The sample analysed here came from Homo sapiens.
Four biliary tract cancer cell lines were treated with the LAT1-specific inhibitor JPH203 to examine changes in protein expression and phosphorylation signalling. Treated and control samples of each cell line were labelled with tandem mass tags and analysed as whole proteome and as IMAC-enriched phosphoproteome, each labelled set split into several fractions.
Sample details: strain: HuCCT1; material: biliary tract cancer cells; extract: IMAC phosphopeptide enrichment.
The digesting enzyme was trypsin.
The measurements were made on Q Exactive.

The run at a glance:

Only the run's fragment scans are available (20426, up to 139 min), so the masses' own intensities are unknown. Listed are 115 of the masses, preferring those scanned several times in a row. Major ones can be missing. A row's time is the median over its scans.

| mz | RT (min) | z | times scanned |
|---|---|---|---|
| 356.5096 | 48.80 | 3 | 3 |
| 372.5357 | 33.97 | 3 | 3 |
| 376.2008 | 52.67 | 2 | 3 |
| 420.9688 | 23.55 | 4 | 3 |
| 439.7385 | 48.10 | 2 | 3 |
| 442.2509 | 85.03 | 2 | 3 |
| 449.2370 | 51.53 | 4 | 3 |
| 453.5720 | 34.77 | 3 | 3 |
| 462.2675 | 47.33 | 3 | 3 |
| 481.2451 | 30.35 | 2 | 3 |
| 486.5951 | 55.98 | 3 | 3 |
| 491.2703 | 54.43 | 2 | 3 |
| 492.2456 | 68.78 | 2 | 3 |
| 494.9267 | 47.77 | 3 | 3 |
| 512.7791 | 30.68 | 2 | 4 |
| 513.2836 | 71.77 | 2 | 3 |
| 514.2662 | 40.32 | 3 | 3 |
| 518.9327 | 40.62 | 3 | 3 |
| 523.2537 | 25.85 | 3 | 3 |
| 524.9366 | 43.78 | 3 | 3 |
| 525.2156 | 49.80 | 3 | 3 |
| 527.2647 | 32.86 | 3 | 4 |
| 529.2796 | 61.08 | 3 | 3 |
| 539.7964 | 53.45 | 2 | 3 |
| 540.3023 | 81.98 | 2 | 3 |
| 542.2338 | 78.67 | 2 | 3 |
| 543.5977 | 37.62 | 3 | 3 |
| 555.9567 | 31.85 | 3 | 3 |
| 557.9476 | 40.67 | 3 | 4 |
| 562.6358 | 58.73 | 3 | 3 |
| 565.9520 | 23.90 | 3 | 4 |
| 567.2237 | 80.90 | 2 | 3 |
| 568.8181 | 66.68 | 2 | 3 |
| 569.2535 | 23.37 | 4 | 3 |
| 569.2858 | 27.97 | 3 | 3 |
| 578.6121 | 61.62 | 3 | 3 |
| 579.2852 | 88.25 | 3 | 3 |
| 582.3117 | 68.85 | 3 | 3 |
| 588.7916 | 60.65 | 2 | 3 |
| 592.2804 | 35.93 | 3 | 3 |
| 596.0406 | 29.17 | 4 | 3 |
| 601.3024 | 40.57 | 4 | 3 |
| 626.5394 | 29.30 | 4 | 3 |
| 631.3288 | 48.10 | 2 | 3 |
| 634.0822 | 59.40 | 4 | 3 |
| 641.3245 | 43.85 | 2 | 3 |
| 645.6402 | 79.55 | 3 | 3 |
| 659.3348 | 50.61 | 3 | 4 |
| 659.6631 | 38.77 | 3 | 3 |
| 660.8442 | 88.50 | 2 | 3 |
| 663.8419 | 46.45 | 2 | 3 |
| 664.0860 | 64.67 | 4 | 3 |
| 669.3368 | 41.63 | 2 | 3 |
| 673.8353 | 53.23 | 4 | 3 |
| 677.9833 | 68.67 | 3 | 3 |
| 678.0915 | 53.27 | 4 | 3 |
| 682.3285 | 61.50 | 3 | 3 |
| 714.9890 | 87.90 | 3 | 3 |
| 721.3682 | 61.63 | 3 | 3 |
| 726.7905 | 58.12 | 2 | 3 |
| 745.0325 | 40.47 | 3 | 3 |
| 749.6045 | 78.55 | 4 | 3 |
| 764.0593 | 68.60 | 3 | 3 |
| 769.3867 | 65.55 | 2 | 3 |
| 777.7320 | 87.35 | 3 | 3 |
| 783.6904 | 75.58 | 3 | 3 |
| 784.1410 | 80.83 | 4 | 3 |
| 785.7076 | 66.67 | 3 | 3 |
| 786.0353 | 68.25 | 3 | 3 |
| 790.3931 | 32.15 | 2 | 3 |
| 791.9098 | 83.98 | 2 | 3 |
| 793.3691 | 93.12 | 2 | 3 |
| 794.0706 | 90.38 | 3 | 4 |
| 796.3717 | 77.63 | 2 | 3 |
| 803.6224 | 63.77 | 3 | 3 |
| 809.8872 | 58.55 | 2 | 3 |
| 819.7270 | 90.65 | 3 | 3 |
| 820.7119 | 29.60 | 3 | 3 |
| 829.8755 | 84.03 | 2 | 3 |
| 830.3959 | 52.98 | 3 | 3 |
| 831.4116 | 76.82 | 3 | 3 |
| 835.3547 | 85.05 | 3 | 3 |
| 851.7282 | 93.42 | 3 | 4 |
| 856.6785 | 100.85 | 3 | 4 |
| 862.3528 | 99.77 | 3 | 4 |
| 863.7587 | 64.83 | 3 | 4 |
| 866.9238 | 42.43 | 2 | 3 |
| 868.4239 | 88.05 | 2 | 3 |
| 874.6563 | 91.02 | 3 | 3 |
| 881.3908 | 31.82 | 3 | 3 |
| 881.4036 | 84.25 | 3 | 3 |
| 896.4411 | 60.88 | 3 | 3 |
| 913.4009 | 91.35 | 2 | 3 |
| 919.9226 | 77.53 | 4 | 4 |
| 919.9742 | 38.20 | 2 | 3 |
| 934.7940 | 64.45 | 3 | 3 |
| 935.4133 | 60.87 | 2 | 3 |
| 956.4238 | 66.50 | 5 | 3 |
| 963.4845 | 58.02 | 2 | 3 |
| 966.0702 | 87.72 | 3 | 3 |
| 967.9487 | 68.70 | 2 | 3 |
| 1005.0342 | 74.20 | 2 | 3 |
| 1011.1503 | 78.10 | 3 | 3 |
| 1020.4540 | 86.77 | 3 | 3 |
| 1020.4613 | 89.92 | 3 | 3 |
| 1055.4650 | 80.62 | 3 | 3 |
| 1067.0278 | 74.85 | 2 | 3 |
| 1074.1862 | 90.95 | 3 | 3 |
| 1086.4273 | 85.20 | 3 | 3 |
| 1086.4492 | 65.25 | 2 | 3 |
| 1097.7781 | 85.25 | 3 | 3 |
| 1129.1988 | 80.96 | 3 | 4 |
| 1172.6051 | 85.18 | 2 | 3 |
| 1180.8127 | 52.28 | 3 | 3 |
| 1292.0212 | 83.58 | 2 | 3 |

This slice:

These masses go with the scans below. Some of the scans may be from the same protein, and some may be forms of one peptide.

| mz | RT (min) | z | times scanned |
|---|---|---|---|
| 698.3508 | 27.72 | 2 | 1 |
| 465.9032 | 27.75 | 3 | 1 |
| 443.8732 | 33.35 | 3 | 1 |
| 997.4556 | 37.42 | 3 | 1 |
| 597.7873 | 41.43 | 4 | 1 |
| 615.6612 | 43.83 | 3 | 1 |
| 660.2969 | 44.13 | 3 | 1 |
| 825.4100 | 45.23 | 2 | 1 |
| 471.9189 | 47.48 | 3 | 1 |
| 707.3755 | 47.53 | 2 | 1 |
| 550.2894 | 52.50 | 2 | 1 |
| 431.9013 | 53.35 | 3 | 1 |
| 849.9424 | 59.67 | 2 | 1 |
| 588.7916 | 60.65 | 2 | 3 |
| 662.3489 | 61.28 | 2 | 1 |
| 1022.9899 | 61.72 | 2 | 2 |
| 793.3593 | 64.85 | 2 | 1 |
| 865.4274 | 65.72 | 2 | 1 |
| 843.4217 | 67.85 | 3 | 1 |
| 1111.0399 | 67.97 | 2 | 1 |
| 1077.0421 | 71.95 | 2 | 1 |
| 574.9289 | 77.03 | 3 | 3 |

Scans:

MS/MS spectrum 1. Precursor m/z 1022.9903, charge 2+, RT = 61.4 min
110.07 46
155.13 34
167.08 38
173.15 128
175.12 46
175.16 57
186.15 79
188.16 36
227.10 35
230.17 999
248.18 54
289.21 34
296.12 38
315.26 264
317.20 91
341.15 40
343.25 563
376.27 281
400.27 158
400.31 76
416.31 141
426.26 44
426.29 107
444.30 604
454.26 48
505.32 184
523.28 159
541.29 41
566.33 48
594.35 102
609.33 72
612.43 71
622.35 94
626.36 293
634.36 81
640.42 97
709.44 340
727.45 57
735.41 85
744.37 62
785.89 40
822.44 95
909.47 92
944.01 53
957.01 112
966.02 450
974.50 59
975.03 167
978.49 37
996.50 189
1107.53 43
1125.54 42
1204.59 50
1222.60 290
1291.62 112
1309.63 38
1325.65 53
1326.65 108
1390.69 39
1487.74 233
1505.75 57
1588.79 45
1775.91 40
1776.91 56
Ions assigned:
110.07,immonium H
175.12,y1
230.17,intact tag
289.21,a1
317.20,b1
426.26,a2
454.26,b2
523.28,b3-H3PO4
609.33,y6-NH3
622.35,b4-H3PO4
626.36,y6
1325.65,y12
Candidate sequences: {"[+229.1629]-SHS[+79.9663]VPENMVEPPLSGR": "90%"}
Protein: Pleckstrin homology domain-containing family G member 3 (PLEKHG3, A1L390)

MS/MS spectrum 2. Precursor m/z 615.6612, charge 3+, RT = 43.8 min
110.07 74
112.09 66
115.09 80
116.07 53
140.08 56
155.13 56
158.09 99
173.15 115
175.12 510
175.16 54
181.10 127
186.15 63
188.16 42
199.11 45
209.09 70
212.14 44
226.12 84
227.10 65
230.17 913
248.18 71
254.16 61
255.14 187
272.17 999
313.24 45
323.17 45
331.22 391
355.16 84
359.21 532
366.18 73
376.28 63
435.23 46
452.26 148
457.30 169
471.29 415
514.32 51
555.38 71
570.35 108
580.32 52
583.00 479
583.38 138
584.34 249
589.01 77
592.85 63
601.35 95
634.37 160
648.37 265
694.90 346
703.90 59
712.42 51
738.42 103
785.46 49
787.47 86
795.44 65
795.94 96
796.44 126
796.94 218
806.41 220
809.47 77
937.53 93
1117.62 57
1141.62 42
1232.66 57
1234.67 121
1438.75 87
Ions assigned:
112.09,immonium R-NH3
158.09,y1-NH3
175.12,y1
199.11,int(PE-CO)
209.09,int(PE-H2O)
226.12,int(PQ)
227.10,int(PE)
230.17,intact tag
254.16,y2-H2O
255.14,y2-NH3
272.17,y2
331.22,a1
355.16,int(PEQ)
359.21,b1
452.26,y4-H3PO4
471.29,b4 2+
580.32,y5-H3PO4
583.00,prec-H3PO4 3+
583.38,int(PQK[+229.1629])
584.34,b6 2+
648.37,b7 2+
694.90,y10-H3PO4 2+
712.42,int(QK[+229.1629]PE)
738.42,b9-H3PO4 2+
806.41,y7-H3PO4
809.47,int(PQK[+229.1629]PE)
937.53,int(PQK[+229.1629]PEQ)
Candidate sequences: {"[+229.1629]-EPQK[+229.1629]PEQPT[+79.9663]PR": "99%"}
Protein: WASH complex subunit 2A (WASHC2A, Q641Q2) (or a close relative)

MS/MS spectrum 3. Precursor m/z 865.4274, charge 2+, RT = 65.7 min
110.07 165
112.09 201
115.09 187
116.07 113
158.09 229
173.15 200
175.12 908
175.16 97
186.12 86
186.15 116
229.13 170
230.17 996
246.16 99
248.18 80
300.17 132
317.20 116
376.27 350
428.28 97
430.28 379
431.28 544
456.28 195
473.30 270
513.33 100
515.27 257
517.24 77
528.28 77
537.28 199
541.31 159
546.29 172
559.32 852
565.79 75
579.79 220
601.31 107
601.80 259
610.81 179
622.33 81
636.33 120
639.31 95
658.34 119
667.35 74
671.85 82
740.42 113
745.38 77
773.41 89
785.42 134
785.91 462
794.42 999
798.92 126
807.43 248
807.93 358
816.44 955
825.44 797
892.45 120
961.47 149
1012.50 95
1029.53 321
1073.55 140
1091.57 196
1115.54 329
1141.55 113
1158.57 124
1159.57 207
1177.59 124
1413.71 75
Ions assigned:
112.09,immonium R-NH3
158.09,y1-NH3
175.12,y1
229.13,y2-NH3
230.17,intact tag
246.16,y2
300.17,y3-NH3
317.20,b1
430.28,y4
456.28,b2-NH3
473.30,b2
537.28,b8-H3PO4 2+
541.31,y5-H2O
559.32,y5
601.80,b9-H3PO4 2+
658.34,b10-H3PO4 2+
740.42,b5-H3PO4
745.38,y7
816.44,prec-H3PO4 2+
892.45,y8
961.47,y9-H3PO4
1073.55,b8-H3PO4
1159.57,y11-H3PO4
Candidate sequences: {"[+229.1629]-SRPTS[+79.9663]FADELAAR": "90%", "[+229.1629]-SRPT[+79.9663]SFADELAAR": "5%"}
Localization is not certain.
Protein: WASH complex subunit 2A (WASHC2A, Q641Q2) (or a close relative)

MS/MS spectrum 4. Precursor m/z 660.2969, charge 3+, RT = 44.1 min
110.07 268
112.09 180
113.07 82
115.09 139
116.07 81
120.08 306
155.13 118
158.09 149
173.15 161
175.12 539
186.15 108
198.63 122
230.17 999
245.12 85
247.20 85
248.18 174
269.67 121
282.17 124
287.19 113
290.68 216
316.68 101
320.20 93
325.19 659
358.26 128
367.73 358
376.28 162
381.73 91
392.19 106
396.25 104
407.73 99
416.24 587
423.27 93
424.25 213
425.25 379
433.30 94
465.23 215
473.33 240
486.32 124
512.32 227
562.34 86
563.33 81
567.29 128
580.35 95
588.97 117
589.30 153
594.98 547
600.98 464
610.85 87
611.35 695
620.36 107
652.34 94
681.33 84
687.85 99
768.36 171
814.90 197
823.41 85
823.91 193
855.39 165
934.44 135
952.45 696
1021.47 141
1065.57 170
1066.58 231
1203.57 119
Ions assigned:
110.07,immonium H
112.09,immonium R-NH3
120.08,immonium F
158.09,y1-NH3
175.12,y1
230.17,intact tag
245.12,y2-NH3
282.17,b3-NH3 2+
287.19,b1
290.68,b3 2+
325.19,b4-H3PO4 2+
381.73,b5-H3PO4 2+
392.19,y3-NH3
396.25,a2
424.25,b2
465.23,b6-H3PO4 2+
562.34,b3-H2O
563.33,b3-NH3
567.29,y5
580.35,b3
681.33,y6
768.36,y7
855.39,y8
934.44,y9-H2O
952.45,y9
1021.47,y10-H3PO4
Candidate sequences: {"[+229.1629]-GHRS[+79.9663]LS[+79.9663]PSSNSAFSR": "99%"}
Protein: Junctional cadherin 5-associated protein (JCAD, Q9P266)

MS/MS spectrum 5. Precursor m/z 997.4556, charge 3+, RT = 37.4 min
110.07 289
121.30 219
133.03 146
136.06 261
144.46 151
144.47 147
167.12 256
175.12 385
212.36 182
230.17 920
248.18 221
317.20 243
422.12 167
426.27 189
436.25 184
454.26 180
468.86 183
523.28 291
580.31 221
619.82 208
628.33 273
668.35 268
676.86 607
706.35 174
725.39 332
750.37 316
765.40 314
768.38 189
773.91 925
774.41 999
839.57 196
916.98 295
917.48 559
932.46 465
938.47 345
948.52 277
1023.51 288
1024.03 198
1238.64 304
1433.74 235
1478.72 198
Ions assigned:
110.07,immonium H
175.12,y1
230.17,intact tag
317.20,b1
426.27,a2
436.25,b2-H2O
454.26,b2
523.28,b3-H3PO4
580.31,b4-H3PO4
619.82,y11-NH3 2+
628.33,y11 2+
668.35,y12-NH3 2+
676.86,y12 2+
725.39,y13 2+
765.40,y14-NH3 2+
773.91,y14 2+
774.41,y14 2+ isotope
916.98,y17 2+
917.48,y17 2+ isotope
1238.64,y11-NH3
Candidate sequences: {"[+229.1629]-SHS[+79.9663]GTS[+79.9663]PDNTAPPPPPPRPQPSHSR": "40%", "[+229.1629]-SHSGT[+79.9663]S[+79.9663]PDNTAPPPPPPRPQPSHSR": "25%", "[+229.1629]-SHS[+79.9663]GT[+79.9663]SPDNTAPPPPPPRPQPSHSR": "10%", "[+229.1629]-SHSGTS[+79.9663]PDNT[+79.9663]APPPPPPRPQPSHSR": "10%"}
Localization is not certain.
Protein: RalBP1-associated Eps domain-containing protein 1 (REPS1, Q96D71)

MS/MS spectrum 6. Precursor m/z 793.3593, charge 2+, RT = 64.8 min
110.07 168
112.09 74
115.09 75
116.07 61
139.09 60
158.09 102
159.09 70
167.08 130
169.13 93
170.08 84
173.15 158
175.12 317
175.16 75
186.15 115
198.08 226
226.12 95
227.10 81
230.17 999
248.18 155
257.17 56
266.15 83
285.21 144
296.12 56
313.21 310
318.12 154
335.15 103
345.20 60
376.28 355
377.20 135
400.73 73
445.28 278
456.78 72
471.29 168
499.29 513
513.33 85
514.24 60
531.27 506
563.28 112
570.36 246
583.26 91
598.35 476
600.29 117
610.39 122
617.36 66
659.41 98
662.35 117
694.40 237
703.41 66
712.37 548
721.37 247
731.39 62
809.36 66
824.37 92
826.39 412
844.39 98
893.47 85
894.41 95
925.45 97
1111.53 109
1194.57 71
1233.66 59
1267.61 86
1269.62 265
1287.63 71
Ions assigned:
112.09,immonium R-NH3
158.09,y1-NH3
159.09,immonium W
175.12,y1
230.17,intact tag
318.12,y2-NH3
335.15,y2
377.20,b1
499.29,b2-CH4SO
514.24,y4-NH3
531.27,y4
563.28,b2
598.35,b3-CH4SO
600.29,y5-H3PO4
662.35,b3
826.39,y7-H3PO4
925.45,y8-H3PO4
1111.53,y9-H3PO4
Candidate sequences: {"[+229.1629]-M[+15.9949]WVPES[+79.9663]PVC[+57.0215]R": "99%"}
Protein: Junctional cadherin 5-associated protein (JCAD, Q9P266)

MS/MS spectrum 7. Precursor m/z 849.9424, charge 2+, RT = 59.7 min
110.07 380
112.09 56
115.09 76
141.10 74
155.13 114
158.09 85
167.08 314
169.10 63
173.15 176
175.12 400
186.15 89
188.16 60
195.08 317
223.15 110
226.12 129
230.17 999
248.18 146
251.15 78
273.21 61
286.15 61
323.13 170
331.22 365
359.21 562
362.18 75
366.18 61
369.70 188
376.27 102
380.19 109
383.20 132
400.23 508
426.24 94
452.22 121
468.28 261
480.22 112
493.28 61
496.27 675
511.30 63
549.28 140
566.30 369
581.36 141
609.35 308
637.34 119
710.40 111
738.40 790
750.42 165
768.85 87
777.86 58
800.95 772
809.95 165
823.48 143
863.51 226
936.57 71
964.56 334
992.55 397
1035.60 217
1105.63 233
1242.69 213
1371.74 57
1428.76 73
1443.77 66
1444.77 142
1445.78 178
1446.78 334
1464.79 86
Ions assigned:
110.07,immonium H
112.09,immonium R-NH3
141.10,int(AP-CO)
158.09,y1-NH3
169.10,int(AP)
175.12,y1
223.15,int(HI-CO)
226.12,int(PQ)
230.17,intact tag
251.15,int(HI)
286.15,y2-NH3
331.22,a1
359.21,b1
362.18,int(HIE-H2O)
380.19,int(HIE)
383.20,y3-NH3
400.23,y3
468.28,a2
493.28,int(HIEI)
496.27,b2
566.30,y5-H3PO4
581.36,a3
609.35,b3
637.34,y6-H3PO4
710.40,a4
738.40,b4
750.42,y7-H3PO4
800.95,prec-H3PO4 2+
863.51,y8-H3PO4
936.57,a6
964.56,b6
992.55,y9-H3PO4
1035.60,b7
1105.63,y10-H3PO4
1242.69,y11-H3PO4
Candidate sequences: {"[+229.1629]-EHIEIIAPS[+79.9663]PQR": "99%"}
Protein: Eukaryotic translation initiation factor 2-alpha kinase 3 (EIF2AK3, Q9NZJ5)

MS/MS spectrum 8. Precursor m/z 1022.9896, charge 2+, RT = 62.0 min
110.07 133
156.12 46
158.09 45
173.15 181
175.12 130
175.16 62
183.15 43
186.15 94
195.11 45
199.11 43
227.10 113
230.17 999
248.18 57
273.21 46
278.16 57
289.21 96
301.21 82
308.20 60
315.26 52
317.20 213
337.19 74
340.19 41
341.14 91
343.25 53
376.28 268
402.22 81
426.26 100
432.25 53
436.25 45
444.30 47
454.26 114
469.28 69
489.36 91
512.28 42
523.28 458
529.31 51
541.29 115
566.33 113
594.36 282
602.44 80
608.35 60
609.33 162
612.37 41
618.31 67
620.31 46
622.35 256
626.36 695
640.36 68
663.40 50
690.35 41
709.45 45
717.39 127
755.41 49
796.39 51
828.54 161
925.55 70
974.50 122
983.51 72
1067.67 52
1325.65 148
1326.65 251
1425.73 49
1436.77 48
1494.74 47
The same precursor as scan 1. The peaks in common include scan 1's b1, b2, y1, y6 and y12.
Ions assigned:
110.07,immonium H
158.09,y1-NH3
175.12,y1
230.17,intact tag
289.21,a1
308.20,int(PPL)
317.20,b1
341.14,int(PEN)
426.26,a2
436.25,b2-H2O
454.26,b2
512.28,y5-NH3
523.28,b3-H3PO4
529.31,y5
608.35,y6-H2O
609.33,y6-NH3
622.35,b4-H3PO4
626.36,y6
755.41,y7
1325.65,y12
Candidate sequences: {"[+229.1629]-SHS[+79.9663]VPENMVEPPLSGR": "99%"}
Protein: Pleckstrin homology domain-containing family G member 3 (PLEKHG3, A1L390)

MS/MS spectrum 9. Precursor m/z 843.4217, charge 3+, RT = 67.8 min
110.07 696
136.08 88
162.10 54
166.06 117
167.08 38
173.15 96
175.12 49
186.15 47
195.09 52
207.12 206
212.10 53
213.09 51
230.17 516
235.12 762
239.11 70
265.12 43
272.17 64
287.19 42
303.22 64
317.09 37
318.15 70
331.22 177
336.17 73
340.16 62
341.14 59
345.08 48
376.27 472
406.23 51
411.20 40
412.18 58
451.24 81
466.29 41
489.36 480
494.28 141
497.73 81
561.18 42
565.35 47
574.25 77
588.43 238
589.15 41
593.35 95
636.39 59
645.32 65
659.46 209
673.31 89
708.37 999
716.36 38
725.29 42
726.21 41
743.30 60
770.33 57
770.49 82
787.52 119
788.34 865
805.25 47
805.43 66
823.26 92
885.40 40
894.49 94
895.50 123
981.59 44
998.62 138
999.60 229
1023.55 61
Ions assigned:
110.07,immonium H
136.08,immonium Y
207.12,int(PH-CO)
212.10,int(PN)
213.09,int(DP)
230.17,intact tag
235.12,int(PH)
303.22,a1
317.09,int(T[+79.9663]Y-CO)
331.22,b1
340.16,int(PNQ)
345.08,int(T[+79.9663]Y)
376.27,y1
411.20,int(PNQA)
466.29,a2
489.36,y2
494.28,b2
565.35,a3
588.43,y3
589.15,int(T[+79.9663]YED)
593.35,b3
659.46,y4
708.37,b4
770.49,y5-NH3
787.52,y5
805.43,b5
823.26,int(PHT[+79.9663]YED)
981.59,y7-NH3
998.62,y7
Candidate sequences: {"[+229.1629]-TYVDPHT[+79.9663]YEDPNQAVLK[+229.1629]": "55%", "[+229.1629]-TYVDPHTY[+79.9663]EDPNQAVLK[+229.1629]": "35%", "[+229.1629]-TY[+79.9663]VDPHTYEDPNQAVLK[+229.1629]": "10%"}
Localization is not certain.
Protein: Ephrin type-A receptor 2 (EPHA2, P29317)

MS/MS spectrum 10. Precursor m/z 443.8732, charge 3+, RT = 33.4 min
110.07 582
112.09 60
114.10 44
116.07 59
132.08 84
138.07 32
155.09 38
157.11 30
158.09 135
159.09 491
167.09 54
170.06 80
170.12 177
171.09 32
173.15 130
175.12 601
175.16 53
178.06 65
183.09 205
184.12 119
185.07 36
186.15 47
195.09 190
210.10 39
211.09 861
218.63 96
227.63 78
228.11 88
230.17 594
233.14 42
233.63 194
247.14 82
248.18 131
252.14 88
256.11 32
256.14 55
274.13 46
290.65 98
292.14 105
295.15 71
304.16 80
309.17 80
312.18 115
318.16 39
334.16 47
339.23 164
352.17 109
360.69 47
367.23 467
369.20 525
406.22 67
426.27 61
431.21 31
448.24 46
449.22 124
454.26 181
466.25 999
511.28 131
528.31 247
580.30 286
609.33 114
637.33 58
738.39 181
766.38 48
Ions assigned:
110.07,immonium H
112.09,immonium R-NH3
157.11,y1-H2O
158.09,y1-NH3
159.09,immonium W
167.09,int(GH-CO)
175.12,y1
184.12,b1 2+
195.09,int(GH)
218.63,b2-H2O 2+
227.63,b2 2+
230.17,intact tag
233.63,y4 2+
247.14,b3-H2O 2+
256.14,b3 2+
290.65,b4-H3PO4 2+
292.14,int(PGH)
295.15,y2-NH3
312.18,y2
318.16,y5-NH3 2+
339.23,a1
352.17,y3-NH3
367.23,b1
369.20,y3
426.27,a2
448.24,y4-H2O
449.22,y4-NH3
454.26,b2
466.25,y4
511.28,b3
580.30,b4-H3PO4
766.38,b5-H3PO4
Candidate sequences: {"[+229.1629]-HSGS[+79.9663]WPGHR": "99%"}
Protein: Junctional cadherin 5-associated protein (JCAD, Q9P266)

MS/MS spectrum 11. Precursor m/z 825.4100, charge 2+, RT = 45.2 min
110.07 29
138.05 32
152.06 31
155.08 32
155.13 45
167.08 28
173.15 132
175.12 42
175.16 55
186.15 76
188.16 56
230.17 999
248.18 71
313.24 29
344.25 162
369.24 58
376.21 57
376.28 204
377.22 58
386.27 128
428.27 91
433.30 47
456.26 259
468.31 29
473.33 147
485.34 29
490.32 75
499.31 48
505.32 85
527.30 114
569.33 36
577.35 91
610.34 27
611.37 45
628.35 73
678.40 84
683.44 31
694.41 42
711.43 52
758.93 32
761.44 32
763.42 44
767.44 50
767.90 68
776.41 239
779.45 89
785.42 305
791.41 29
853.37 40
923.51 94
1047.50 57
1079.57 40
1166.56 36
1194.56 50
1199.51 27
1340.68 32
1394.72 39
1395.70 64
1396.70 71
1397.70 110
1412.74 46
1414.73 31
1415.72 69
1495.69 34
Ions assigned:
230.17,intact tag
376.28,y1
428.27,a2
433.30,y2
456.26,b2
490.32,y3
499.31,a3
527.30,b3
577.35,y4
610.34,b4-H2O
628.35,b4
678.40,y5
761.44,y6-H2O
779.45,y6
853.37,b5-H2O
1194.56,y9
1199.51,b9-H2O
Candidate sequences: {"[+229.1629]-PEATY[+79.9663]TTSGGK[+229.1629]": "90%", "[+229.1629]-PEATYT[+79.9663]TSGGK[+229.1629]": "10%"}
Localization is not certain.
Protein: Ephrin type-A receptor 2 (EPHA2, P29317)

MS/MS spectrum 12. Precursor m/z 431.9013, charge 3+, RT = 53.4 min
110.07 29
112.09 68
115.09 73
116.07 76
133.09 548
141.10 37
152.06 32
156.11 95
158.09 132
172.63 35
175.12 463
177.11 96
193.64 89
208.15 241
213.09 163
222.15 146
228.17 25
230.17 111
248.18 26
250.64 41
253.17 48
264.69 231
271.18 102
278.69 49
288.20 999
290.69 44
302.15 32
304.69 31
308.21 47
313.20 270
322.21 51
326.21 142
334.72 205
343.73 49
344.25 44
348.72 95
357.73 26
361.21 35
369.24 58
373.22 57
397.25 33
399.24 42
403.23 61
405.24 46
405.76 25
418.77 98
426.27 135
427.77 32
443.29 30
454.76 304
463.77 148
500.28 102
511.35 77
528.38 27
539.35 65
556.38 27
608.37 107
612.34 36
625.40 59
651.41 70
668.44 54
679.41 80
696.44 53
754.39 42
Ions assigned:
112.09,immonium R-NH3
158.09,y1-NH3
175.12,y1
193.64,b1 2+
213.09,int(PD)
222.15,b2 2+
230.17,intact tag
250.64,y4 2+
271.18,y2-NH3
278.69,b3 2+
288.20,y2
313.20,b4-H3PO4 2+
348.72,b5-H3PO4 2+
397.25,b6-H3PO4 2+
399.24,prec-H3PO4 3+
403.23,y3
426.27,b2-NH3
443.29,b2
454.76,b7-H3PO4 2+
500.28,y4
528.38,a3
539.35,b3-NH3
556.38,b3
625.40,b4-H3PO4
696.44,b5-H3PO4
Candidate sequences: {"[+229.1629]-RGLS[+79.9663]APDLR": "99%"}
Protein: Junctional cadherin 5-associated protein (JCAD, Q9P266)

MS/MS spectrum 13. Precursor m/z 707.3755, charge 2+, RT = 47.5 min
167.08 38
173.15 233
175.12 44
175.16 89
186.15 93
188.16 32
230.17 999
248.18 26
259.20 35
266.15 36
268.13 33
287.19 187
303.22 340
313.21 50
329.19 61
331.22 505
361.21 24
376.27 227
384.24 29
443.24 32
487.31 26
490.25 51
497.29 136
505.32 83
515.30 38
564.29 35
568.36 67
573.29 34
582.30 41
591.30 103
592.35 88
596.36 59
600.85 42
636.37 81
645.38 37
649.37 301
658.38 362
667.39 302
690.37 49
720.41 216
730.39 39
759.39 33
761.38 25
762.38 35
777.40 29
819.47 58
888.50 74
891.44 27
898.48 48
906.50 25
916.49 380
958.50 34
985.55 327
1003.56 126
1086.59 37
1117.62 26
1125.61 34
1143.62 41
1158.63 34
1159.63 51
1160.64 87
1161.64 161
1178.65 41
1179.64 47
Ions assigned:
230.17,intact tag
303.22,a1
331.22,b1
376.27,y1
487.31,y2-H2O
497.29,b3-H3PO4
505.32,y2
592.35,y3
596.36,b4-H3PO4
649.37,y4
658.38,prec-H3PO4 2+
667.39,b5-H3PO4
720.41,y5
819.47,y6
888.50,y7-H3PO4
985.55,y8-H3PO4
Candidate sequences: {"[+229.1629]-TPS[+79.9663]VAGSEK[+229.1629]": "65%", "[+229.1629]-T[+79.9663]PSVAGSEK[+229.1629]": "30%"}
Localization is not certain.
Protein: Junctional cadherin 5-associated protein (JCAD, Q9P266)

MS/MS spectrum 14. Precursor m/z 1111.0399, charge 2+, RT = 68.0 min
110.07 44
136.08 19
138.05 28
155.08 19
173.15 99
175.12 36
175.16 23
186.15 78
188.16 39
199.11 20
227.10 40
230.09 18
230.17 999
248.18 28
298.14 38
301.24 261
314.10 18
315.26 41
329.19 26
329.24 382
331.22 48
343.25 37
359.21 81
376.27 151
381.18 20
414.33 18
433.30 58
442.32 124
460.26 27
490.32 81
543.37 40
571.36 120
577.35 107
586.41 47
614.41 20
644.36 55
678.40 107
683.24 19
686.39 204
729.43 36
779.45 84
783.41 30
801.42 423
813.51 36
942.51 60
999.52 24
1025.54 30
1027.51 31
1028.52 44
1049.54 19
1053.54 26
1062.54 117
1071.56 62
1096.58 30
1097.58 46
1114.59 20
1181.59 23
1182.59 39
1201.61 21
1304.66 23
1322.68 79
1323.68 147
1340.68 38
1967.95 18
Compared with scan 11, this peptide measures about 571.26 Da heavier. Shared peaks include scan 11's y1, y2, y3, y4, y5 and y6. Moved by the same mass: that scan's b2 to 1027.51 (b7 here).
Ions assigned:
136.08,immonium Y
199.11,int(PE-CO)
227.10,int(PE)
230.17,intact tag
298.14,int(PEA)
301.24,a1
329.24,b1
376.27,y1
414.33,a2
433.30,y2
442.32,b2
490.32,y3
543.37,a3
571.36,b3
577.35,y4
678.40,y5
686.39,b4
779.45,y6
783.41,b5-H2O
801.42,b5
942.51,y7
999.52,a7
1025.54,y8-H3PO4
1027.51,b7
1096.58,y9-H3PO4
1181.59,b9-H3PO4
1322.68,y11-H3PO4
Candidate sequences: {"[+229.1629]-VLEDDPEAT[+79.9663]YTTSGGK[+229.1629]": "99%"}
Protein: Ephrin type-A receptor 2 (EPHA2, P29317)

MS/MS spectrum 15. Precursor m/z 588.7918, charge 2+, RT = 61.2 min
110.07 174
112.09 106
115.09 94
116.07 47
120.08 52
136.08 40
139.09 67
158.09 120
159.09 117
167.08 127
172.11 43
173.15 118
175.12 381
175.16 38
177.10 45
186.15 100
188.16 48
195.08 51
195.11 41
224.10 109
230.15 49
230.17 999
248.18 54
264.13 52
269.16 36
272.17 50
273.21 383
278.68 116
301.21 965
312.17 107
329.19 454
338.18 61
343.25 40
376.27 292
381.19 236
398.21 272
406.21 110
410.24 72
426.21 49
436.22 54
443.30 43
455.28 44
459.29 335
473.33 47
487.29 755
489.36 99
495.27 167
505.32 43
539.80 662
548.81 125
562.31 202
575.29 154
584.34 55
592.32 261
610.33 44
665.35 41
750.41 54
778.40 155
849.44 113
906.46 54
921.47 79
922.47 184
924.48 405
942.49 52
Ions assigned:
112.09,immonium R-NH3
158.09,y1-NH3
159.09,immonium W
175.12,y1
195.11,int(PP)
230.17,intact tag
273.21,a1
301.21,b1
312.17,y3-NH3
329.19,y3
398.21,y4-H3PO4
459.29,a2
487.29,b2
495.27,y5-H3PO4
539.80,prec-H3PO4 2+
584.34,b3
592.32,y6-H3PO4
750.41,b5-H3PO4
778.40,y7-H3PO4
Candidate sequences: {"[+229.1629]-AWPPS[+79.9663]PGR": "99%"}
Protein: Junctional cadherin 5-associated protein (JCAD, Q9P266)

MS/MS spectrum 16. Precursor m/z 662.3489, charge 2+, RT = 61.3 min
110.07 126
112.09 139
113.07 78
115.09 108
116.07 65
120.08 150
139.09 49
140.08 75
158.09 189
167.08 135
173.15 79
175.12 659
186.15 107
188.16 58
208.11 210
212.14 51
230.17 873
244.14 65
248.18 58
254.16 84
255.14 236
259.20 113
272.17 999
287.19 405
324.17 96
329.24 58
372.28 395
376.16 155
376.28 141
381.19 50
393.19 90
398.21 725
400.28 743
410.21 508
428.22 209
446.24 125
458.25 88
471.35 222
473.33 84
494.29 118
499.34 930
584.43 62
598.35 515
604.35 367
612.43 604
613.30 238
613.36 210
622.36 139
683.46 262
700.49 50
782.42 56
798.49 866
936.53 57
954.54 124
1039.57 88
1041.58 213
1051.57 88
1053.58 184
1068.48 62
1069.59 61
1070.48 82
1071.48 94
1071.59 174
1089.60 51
Ions assigned:
112.09,immonium R-NH3
158.09,y1-NH3
175.12,y1
230.17,intact tag
254.16,y2-H2O
255.14,y2-NH3
259.20,a1
272.17,y2
287.19,b1
372.28,a2
400.28,b2
428.22,y4-H3PO4
471.35,a3
499.34,b3
584.43,a4
612.43,b4
613.36,prec-H3PO4 2+
683.46,b5
798.49,b6
954.54,b8-H3PO4
Candidate sequences: {"[+229.1629]-GLVLADSS[+79.9663]PR": "95%"}
Protein: Junctional cadherin 5-associated protein (JCAD, Q9P266)

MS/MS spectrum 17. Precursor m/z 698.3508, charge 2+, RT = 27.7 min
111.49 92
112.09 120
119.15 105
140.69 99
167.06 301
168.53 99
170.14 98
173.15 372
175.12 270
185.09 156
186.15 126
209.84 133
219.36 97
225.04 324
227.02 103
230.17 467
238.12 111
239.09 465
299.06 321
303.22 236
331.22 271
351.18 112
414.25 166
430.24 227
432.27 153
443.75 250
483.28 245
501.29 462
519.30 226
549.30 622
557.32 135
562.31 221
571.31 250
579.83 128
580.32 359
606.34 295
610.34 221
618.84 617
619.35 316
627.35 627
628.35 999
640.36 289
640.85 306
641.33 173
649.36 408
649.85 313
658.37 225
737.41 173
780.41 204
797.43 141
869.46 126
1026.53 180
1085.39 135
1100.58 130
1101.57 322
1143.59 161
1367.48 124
Ions assigned:
112.09,immonium R-NH3
175.12,y1
230.17,intact tag
303.22,a1
331.22,b1
414.25,b2-H2O
430.24,y4
432.27,b2
501.29,b3-H3PO4
562.31,b10-H3PO4 2+
649.36,prec-H3PO4 2+
780.41,y8-NH3
797.43,y8
Candidate sequences: {"[+229.1629]-TTS[+79.9663]PGGRPSAR": "98%"}
Protein: Pleckstrin homology domain-containing family G member 3 (PLEKHG3, A1L390)

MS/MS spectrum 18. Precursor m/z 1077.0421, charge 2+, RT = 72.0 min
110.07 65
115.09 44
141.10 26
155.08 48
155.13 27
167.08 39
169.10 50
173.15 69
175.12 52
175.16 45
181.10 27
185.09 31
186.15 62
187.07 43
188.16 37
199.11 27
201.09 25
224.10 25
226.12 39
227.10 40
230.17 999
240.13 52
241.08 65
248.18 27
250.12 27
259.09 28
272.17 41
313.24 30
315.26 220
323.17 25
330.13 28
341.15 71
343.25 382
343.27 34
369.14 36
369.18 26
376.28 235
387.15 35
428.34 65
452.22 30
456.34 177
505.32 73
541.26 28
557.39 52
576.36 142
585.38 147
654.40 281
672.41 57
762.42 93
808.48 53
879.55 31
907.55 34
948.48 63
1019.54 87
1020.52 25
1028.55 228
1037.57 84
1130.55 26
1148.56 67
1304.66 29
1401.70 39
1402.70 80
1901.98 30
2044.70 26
Ions assigned:
155.08,int(PG)
187.07,int(GE)
201.09,int(EA)
230.17,intact tag
315.26,a1
330.13,int(EAE)
343.25,b1
376.28,y1
387.15,int(EAGE)
428.34,a2
456.34,b2
505.32,y2
557.39,a3
576.36,y3
585.38,b3
654.40,b4-H3PO4
762.42,y5
808.48,b6-H3PO4
907.55,b7-H3PO4
948.48,y7
1130.55,y9-H2O
1148.56,y9
1304.66,y11
1401.70,y12
Candidate sequences: {"[+229.1629]-LLES[+79.9663]PGVEAGEGEAEK[+229.1629]": "99%"}
Protein: Phostensin (PPP1R18, Q6NYC8)

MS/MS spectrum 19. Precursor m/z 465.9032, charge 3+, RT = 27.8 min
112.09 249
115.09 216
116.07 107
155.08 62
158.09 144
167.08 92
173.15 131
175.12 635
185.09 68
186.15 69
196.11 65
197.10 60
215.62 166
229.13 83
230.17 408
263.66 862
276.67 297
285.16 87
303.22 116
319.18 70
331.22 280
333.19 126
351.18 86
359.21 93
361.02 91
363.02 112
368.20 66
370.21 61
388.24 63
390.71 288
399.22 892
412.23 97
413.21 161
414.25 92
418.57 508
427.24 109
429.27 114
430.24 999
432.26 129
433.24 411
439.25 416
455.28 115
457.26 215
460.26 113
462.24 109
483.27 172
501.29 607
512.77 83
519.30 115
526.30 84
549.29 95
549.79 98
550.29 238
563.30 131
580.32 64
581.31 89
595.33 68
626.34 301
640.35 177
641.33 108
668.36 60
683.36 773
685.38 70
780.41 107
The same neutral mass as scan 17, at another charge and at about the same time. Recurring here: that scan's b1, b2, y1 and y4.
Ions assigned:
112.09,immonium R-NH3
155.08,int(PG)
158.09,y1-NH3
167.08,int(PS-H2O)
175.12,y1
185.09,int(PS)
215.62,y4 2+
229.13,y2-NH3
230.17,intact tag
285.16,y5-NH3 2+
303.22,a1
331.22,b1
333.19,y3
368.20,int(PGGR)
390.71,y8-NH3 2+
399.22,y8 2+
412.23,y4-H2O
413.21,y4-NH3
414.25,b2-H2O
430.24,y4
432.26,b2
433.24,prec-H3PO4 3+
483.27,b8-H3PO4 2+
501.29,b3-H3PO4
626.34,y6-NH3
683.36,y7-NH3
780.41,y8-NH3
Candidate sequences: {"[+229.1629]-TTS[+79.9663]PGGRPSAR": "98%"}
Protein: Pleckstrin homology domain-containing family G member 3 (PLEKHG3, A1L390)

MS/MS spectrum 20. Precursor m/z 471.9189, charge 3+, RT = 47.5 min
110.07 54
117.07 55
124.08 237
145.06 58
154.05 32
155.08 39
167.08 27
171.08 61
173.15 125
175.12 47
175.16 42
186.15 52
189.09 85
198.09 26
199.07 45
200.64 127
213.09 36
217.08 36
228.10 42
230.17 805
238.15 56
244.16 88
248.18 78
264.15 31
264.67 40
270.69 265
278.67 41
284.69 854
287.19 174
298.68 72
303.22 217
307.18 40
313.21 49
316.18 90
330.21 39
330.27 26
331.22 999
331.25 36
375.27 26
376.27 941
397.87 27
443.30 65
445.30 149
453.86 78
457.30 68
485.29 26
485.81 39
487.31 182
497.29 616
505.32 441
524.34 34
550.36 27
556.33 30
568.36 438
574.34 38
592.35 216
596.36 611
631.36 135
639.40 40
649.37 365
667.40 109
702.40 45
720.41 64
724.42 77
Ions assigned:
117.07,int(GS-CO)
145.06,int(GS)
189.09,int(SE-CO)
199.07,int(SE-H2O)
217.08,int(SE)
230.17,intact tag
244.16,y2-H2O 2+
303.22,a1
316.18,y4-H2O 2+
331.22,b1
376.27,y1
487.31,y2-H2O
497.29,b3-H3PO4
505.32,y2
574.34,y3-H2O
592.35,y3
596.36,b4-H3PO4
631.36,y4-H2O
649.37,y4
667.40,b5-H3PO4
702.40,y5-H2O
720.41,y5
724.42,b6-H3PO4
Candidate sequences: {"[+229.1629]-TPS[+79.9663]VAGSEK[+229.1629]": "98%"}
Protein: Junctional cadherin 5-associated protein (JCAD, Q9P266)

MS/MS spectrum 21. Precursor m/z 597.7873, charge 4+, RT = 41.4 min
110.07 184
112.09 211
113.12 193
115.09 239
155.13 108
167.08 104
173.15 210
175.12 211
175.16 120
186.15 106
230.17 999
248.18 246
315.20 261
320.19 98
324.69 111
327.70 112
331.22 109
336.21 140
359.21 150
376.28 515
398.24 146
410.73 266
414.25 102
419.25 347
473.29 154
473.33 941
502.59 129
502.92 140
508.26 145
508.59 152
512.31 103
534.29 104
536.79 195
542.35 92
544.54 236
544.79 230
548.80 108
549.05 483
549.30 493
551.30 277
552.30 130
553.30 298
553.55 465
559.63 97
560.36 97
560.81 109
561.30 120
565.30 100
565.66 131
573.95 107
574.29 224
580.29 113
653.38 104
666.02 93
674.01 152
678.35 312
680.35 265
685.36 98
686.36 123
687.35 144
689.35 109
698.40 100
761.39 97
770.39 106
Ions assigned:
112.09,immonium R-NH3
230.17,intact tag
327.70,b3-NH3 2+
331.22,a1
336.21,b3 2+
359.21,b1
376.28,y1
419.25,b5-H3PO4 2+
473.33,y2
536.79,y7-H3PO4 2+
542.35,y3-H3PO4
560.81,b8-H3PO4 2+
678.35,y10-H3PO4 2+
Candidate sequences: {"[+229.1629]-ERRPS[+79.9663]PGEMRDQS[+79.9663]PK[+229.1629]": "99%"}
Protein: Phostensin (PPP1R18, Q6NYC8)

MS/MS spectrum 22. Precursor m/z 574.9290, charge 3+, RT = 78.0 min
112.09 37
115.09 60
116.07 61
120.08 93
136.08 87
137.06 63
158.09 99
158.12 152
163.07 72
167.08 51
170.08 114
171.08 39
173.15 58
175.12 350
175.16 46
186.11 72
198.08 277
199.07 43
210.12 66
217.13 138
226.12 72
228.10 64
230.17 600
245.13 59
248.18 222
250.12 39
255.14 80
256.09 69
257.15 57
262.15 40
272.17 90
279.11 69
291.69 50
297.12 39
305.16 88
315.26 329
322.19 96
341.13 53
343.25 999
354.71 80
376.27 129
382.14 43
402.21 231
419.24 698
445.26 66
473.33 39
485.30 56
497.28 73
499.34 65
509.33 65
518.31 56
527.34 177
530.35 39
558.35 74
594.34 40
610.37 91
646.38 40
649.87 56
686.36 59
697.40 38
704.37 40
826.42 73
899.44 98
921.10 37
Ions assigned:
112.09,immonium R-NH3
120.08,immonium F
158.09,y1-NH3
175.12,y1
210.12,y3 2+
217.13,int(PF-CO)
230.17,intact tag
245.13,int(PF)
305.16,y2-NH3
315.26,a1
322.19,y2
343.25,b1
402.21,y3-NH3
419.24,y3
499.34,a3
509.33,b3-H2O
518.31,y4
527.34,b3
610.37,b4-H2O
686.36,y6-H2O
697.40,b5-H3PO4
704.37,y6
Candidate sequences: {"[+229.1629]-LPSTS[+79.9663]GS[+79.9663]EGVPFR": "55%", "[+229.1629]-LPST[+79.9663]SGS[+79.9663]EGVPFR": "35%"}
Localization is not certain.
Protein: Ephrin type-A receptor 2 (EPHA2, P29317)

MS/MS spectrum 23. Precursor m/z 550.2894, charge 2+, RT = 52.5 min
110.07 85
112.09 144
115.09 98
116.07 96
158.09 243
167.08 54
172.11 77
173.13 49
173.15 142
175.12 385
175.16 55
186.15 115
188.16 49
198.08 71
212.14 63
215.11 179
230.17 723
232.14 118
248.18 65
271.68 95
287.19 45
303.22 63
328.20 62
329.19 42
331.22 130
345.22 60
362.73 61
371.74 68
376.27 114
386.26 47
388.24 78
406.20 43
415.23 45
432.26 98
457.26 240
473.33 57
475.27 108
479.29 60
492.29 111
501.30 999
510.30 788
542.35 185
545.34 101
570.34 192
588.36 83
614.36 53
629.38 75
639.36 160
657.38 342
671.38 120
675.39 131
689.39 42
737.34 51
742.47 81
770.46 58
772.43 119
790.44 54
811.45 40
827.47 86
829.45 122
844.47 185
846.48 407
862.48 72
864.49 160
Ions assigned:
112.09,immonium R-NH3
158.09,y1-NH3
175.12,y1
215.11,y2-NH3
230.17,intact tag
232.14,y2
303.22,a1
328.20,y3-NH3
331.22,b1
345.22,y3
388.24,b2
415.23,y4-NH3
432.26,y4
457.26,b3-H3PO4
501.30,prec-H3PO4 2+
545.34,y5
570.34,b4-H3PO4
614.36,y6-H3PO4
657.38,b5-H3PO4
671.38,y7-H3PO4
737.34,b5-H2O
770.46,b6-H3PO4
827.47,b7-H3PO4
Candidate sequences: {"[+229.1629]-TGS[+79.9663]ISLGR": "98%"}
Protein: StAR-related lipid transfer protein 13 (STARD13, Q9Y3M8)

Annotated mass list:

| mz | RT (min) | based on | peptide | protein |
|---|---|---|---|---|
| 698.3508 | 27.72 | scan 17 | [+229.1629]-TTS[+79.9663]PGGRPSAR | PLEKHG3 |
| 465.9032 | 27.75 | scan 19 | [+229.1629]-TTS[+79.9663]PGGRPSAR | PLEKHG3 |
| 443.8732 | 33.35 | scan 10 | [+229.1629]-HSGS[+79.9663]WPGHR | JCAD |
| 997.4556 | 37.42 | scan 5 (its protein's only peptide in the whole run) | [+229.1629]-SHS[+79.9663]GTS[+79.9663]PDNTAPPPPPPRPQPSHSR (site uncertain) | REPS1 (rests on one peptide) |
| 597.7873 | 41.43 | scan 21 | [+229.1629]-ERRPS[+79.9663]PGEMRDQS[+79.9663]PK[+229.1629] | PPP1R18 |
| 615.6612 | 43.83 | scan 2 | [+229.1629]-EPQK[+229.1629]PEQPT[+79.9663]PR | WASHC2A (or a close relative) |
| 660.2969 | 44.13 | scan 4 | [+229.1629]-GHRS[+79.9663]LS[+79.9663]PSSNSAFSR | JCAD |
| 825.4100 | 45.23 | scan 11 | [+229.1629]-PEATY[+79.9663]TTSGGK[+229.1629] (site uncertain) | EPHA2 |
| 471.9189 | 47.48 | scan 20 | [+229.1629]-TPS[+79.9663]VAGSEK[+229.1629] | JCAD |
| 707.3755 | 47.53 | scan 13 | [+229.1629]-TPS[+79.9663]VAGSEK[+229.1629] (site uncertain) | JCAD |
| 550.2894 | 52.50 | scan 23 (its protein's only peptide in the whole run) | [+229.1629]-TGS[+79.9663]ISLGR | STARD13 (rests on one peptide) |
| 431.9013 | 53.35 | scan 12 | [+229.1629]-RGLS[+79.9663]APDLR | JCAD |
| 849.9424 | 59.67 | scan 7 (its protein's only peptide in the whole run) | [+229.1629]-EHIEIIAPS[+79.9663]PQR | EIF2AK3 (rests on one peptide) |
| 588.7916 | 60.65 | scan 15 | [+229.1629]-AWPPS[+79.9663]PGR | JCAD |
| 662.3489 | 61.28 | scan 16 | [+229.1629]-GLVLADSS[+79.9663]PR | JCAD |
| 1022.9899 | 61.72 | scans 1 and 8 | [+229.1629]-SHS[+79.9663]VPENMVEPPLSGR | PLEKHG3 |
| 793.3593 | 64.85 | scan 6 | [+229.1629]-M[+15.9949]WVPES[+79.9663]PVC[+57.0215]R | JCAD |
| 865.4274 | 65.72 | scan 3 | [+229.1629]-SRPTS[+79.9663]FADELAAR (site uncertain) | WASHC2A (or a close relative) |
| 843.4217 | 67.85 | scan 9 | [+229.1629]-TYVDPHT[+79.9663]YEDPNQAVLK[+229.1629] (site uncertain) | EPHA2 |
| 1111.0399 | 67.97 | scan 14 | [+229.1629]-VLEDDPEAT[+79.9663]YTTSGGK[+229.1629] | EPHA2 |
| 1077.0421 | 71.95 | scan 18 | [+229.1629]-LLES[+79.9663]PGVEAGEGEAEK[+229.1629] | PPP1R18 |
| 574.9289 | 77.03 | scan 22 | [+229.1629]-LPSTS[+79.9663]GS[+79.9663]EGVPFR (site uncertain) | EPHA2 |

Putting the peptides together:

- Scans 1, 8, 17 and 19: 2 peptides of Pleckstrin homology domain-containing family G member 3 (PLEKHG3, A1L390). These scans cover residues 1026-1036 and 1079-1094 of its 1219 residues.
- Scans 2 and 3: 2 peptides of WASH complex subunit 2A (WASHC2A, Q641Q2). These scans cover residues 284-296 and 429-439 of its 1341 residues. Each could also come from a close relative.
- Scans 4, 6, 10, 12, 13, 15, 16 and 20: 7 peptides of Junctional cadherin 5-associated protein (JCAD, Q9P266). These scans cover residues 489-498, 677-685, 752-766, 896-905, 927-934, 1041-1049 and 1223-1231 of its 1359 residues.
- Scans 9, 11, 14 and 22: 4 peptides of Ephrin type-A receptor 2 (EPHA2, P29317). These scans cover residues 587-603, 763-778 and 895-907 of its 976 residues.
- Scans 18 and 21: 2 peptides of Phostensin (PPP1R18, Q6NYC8). These scans cover residues 121-135 and 365-380 of its 613 residues.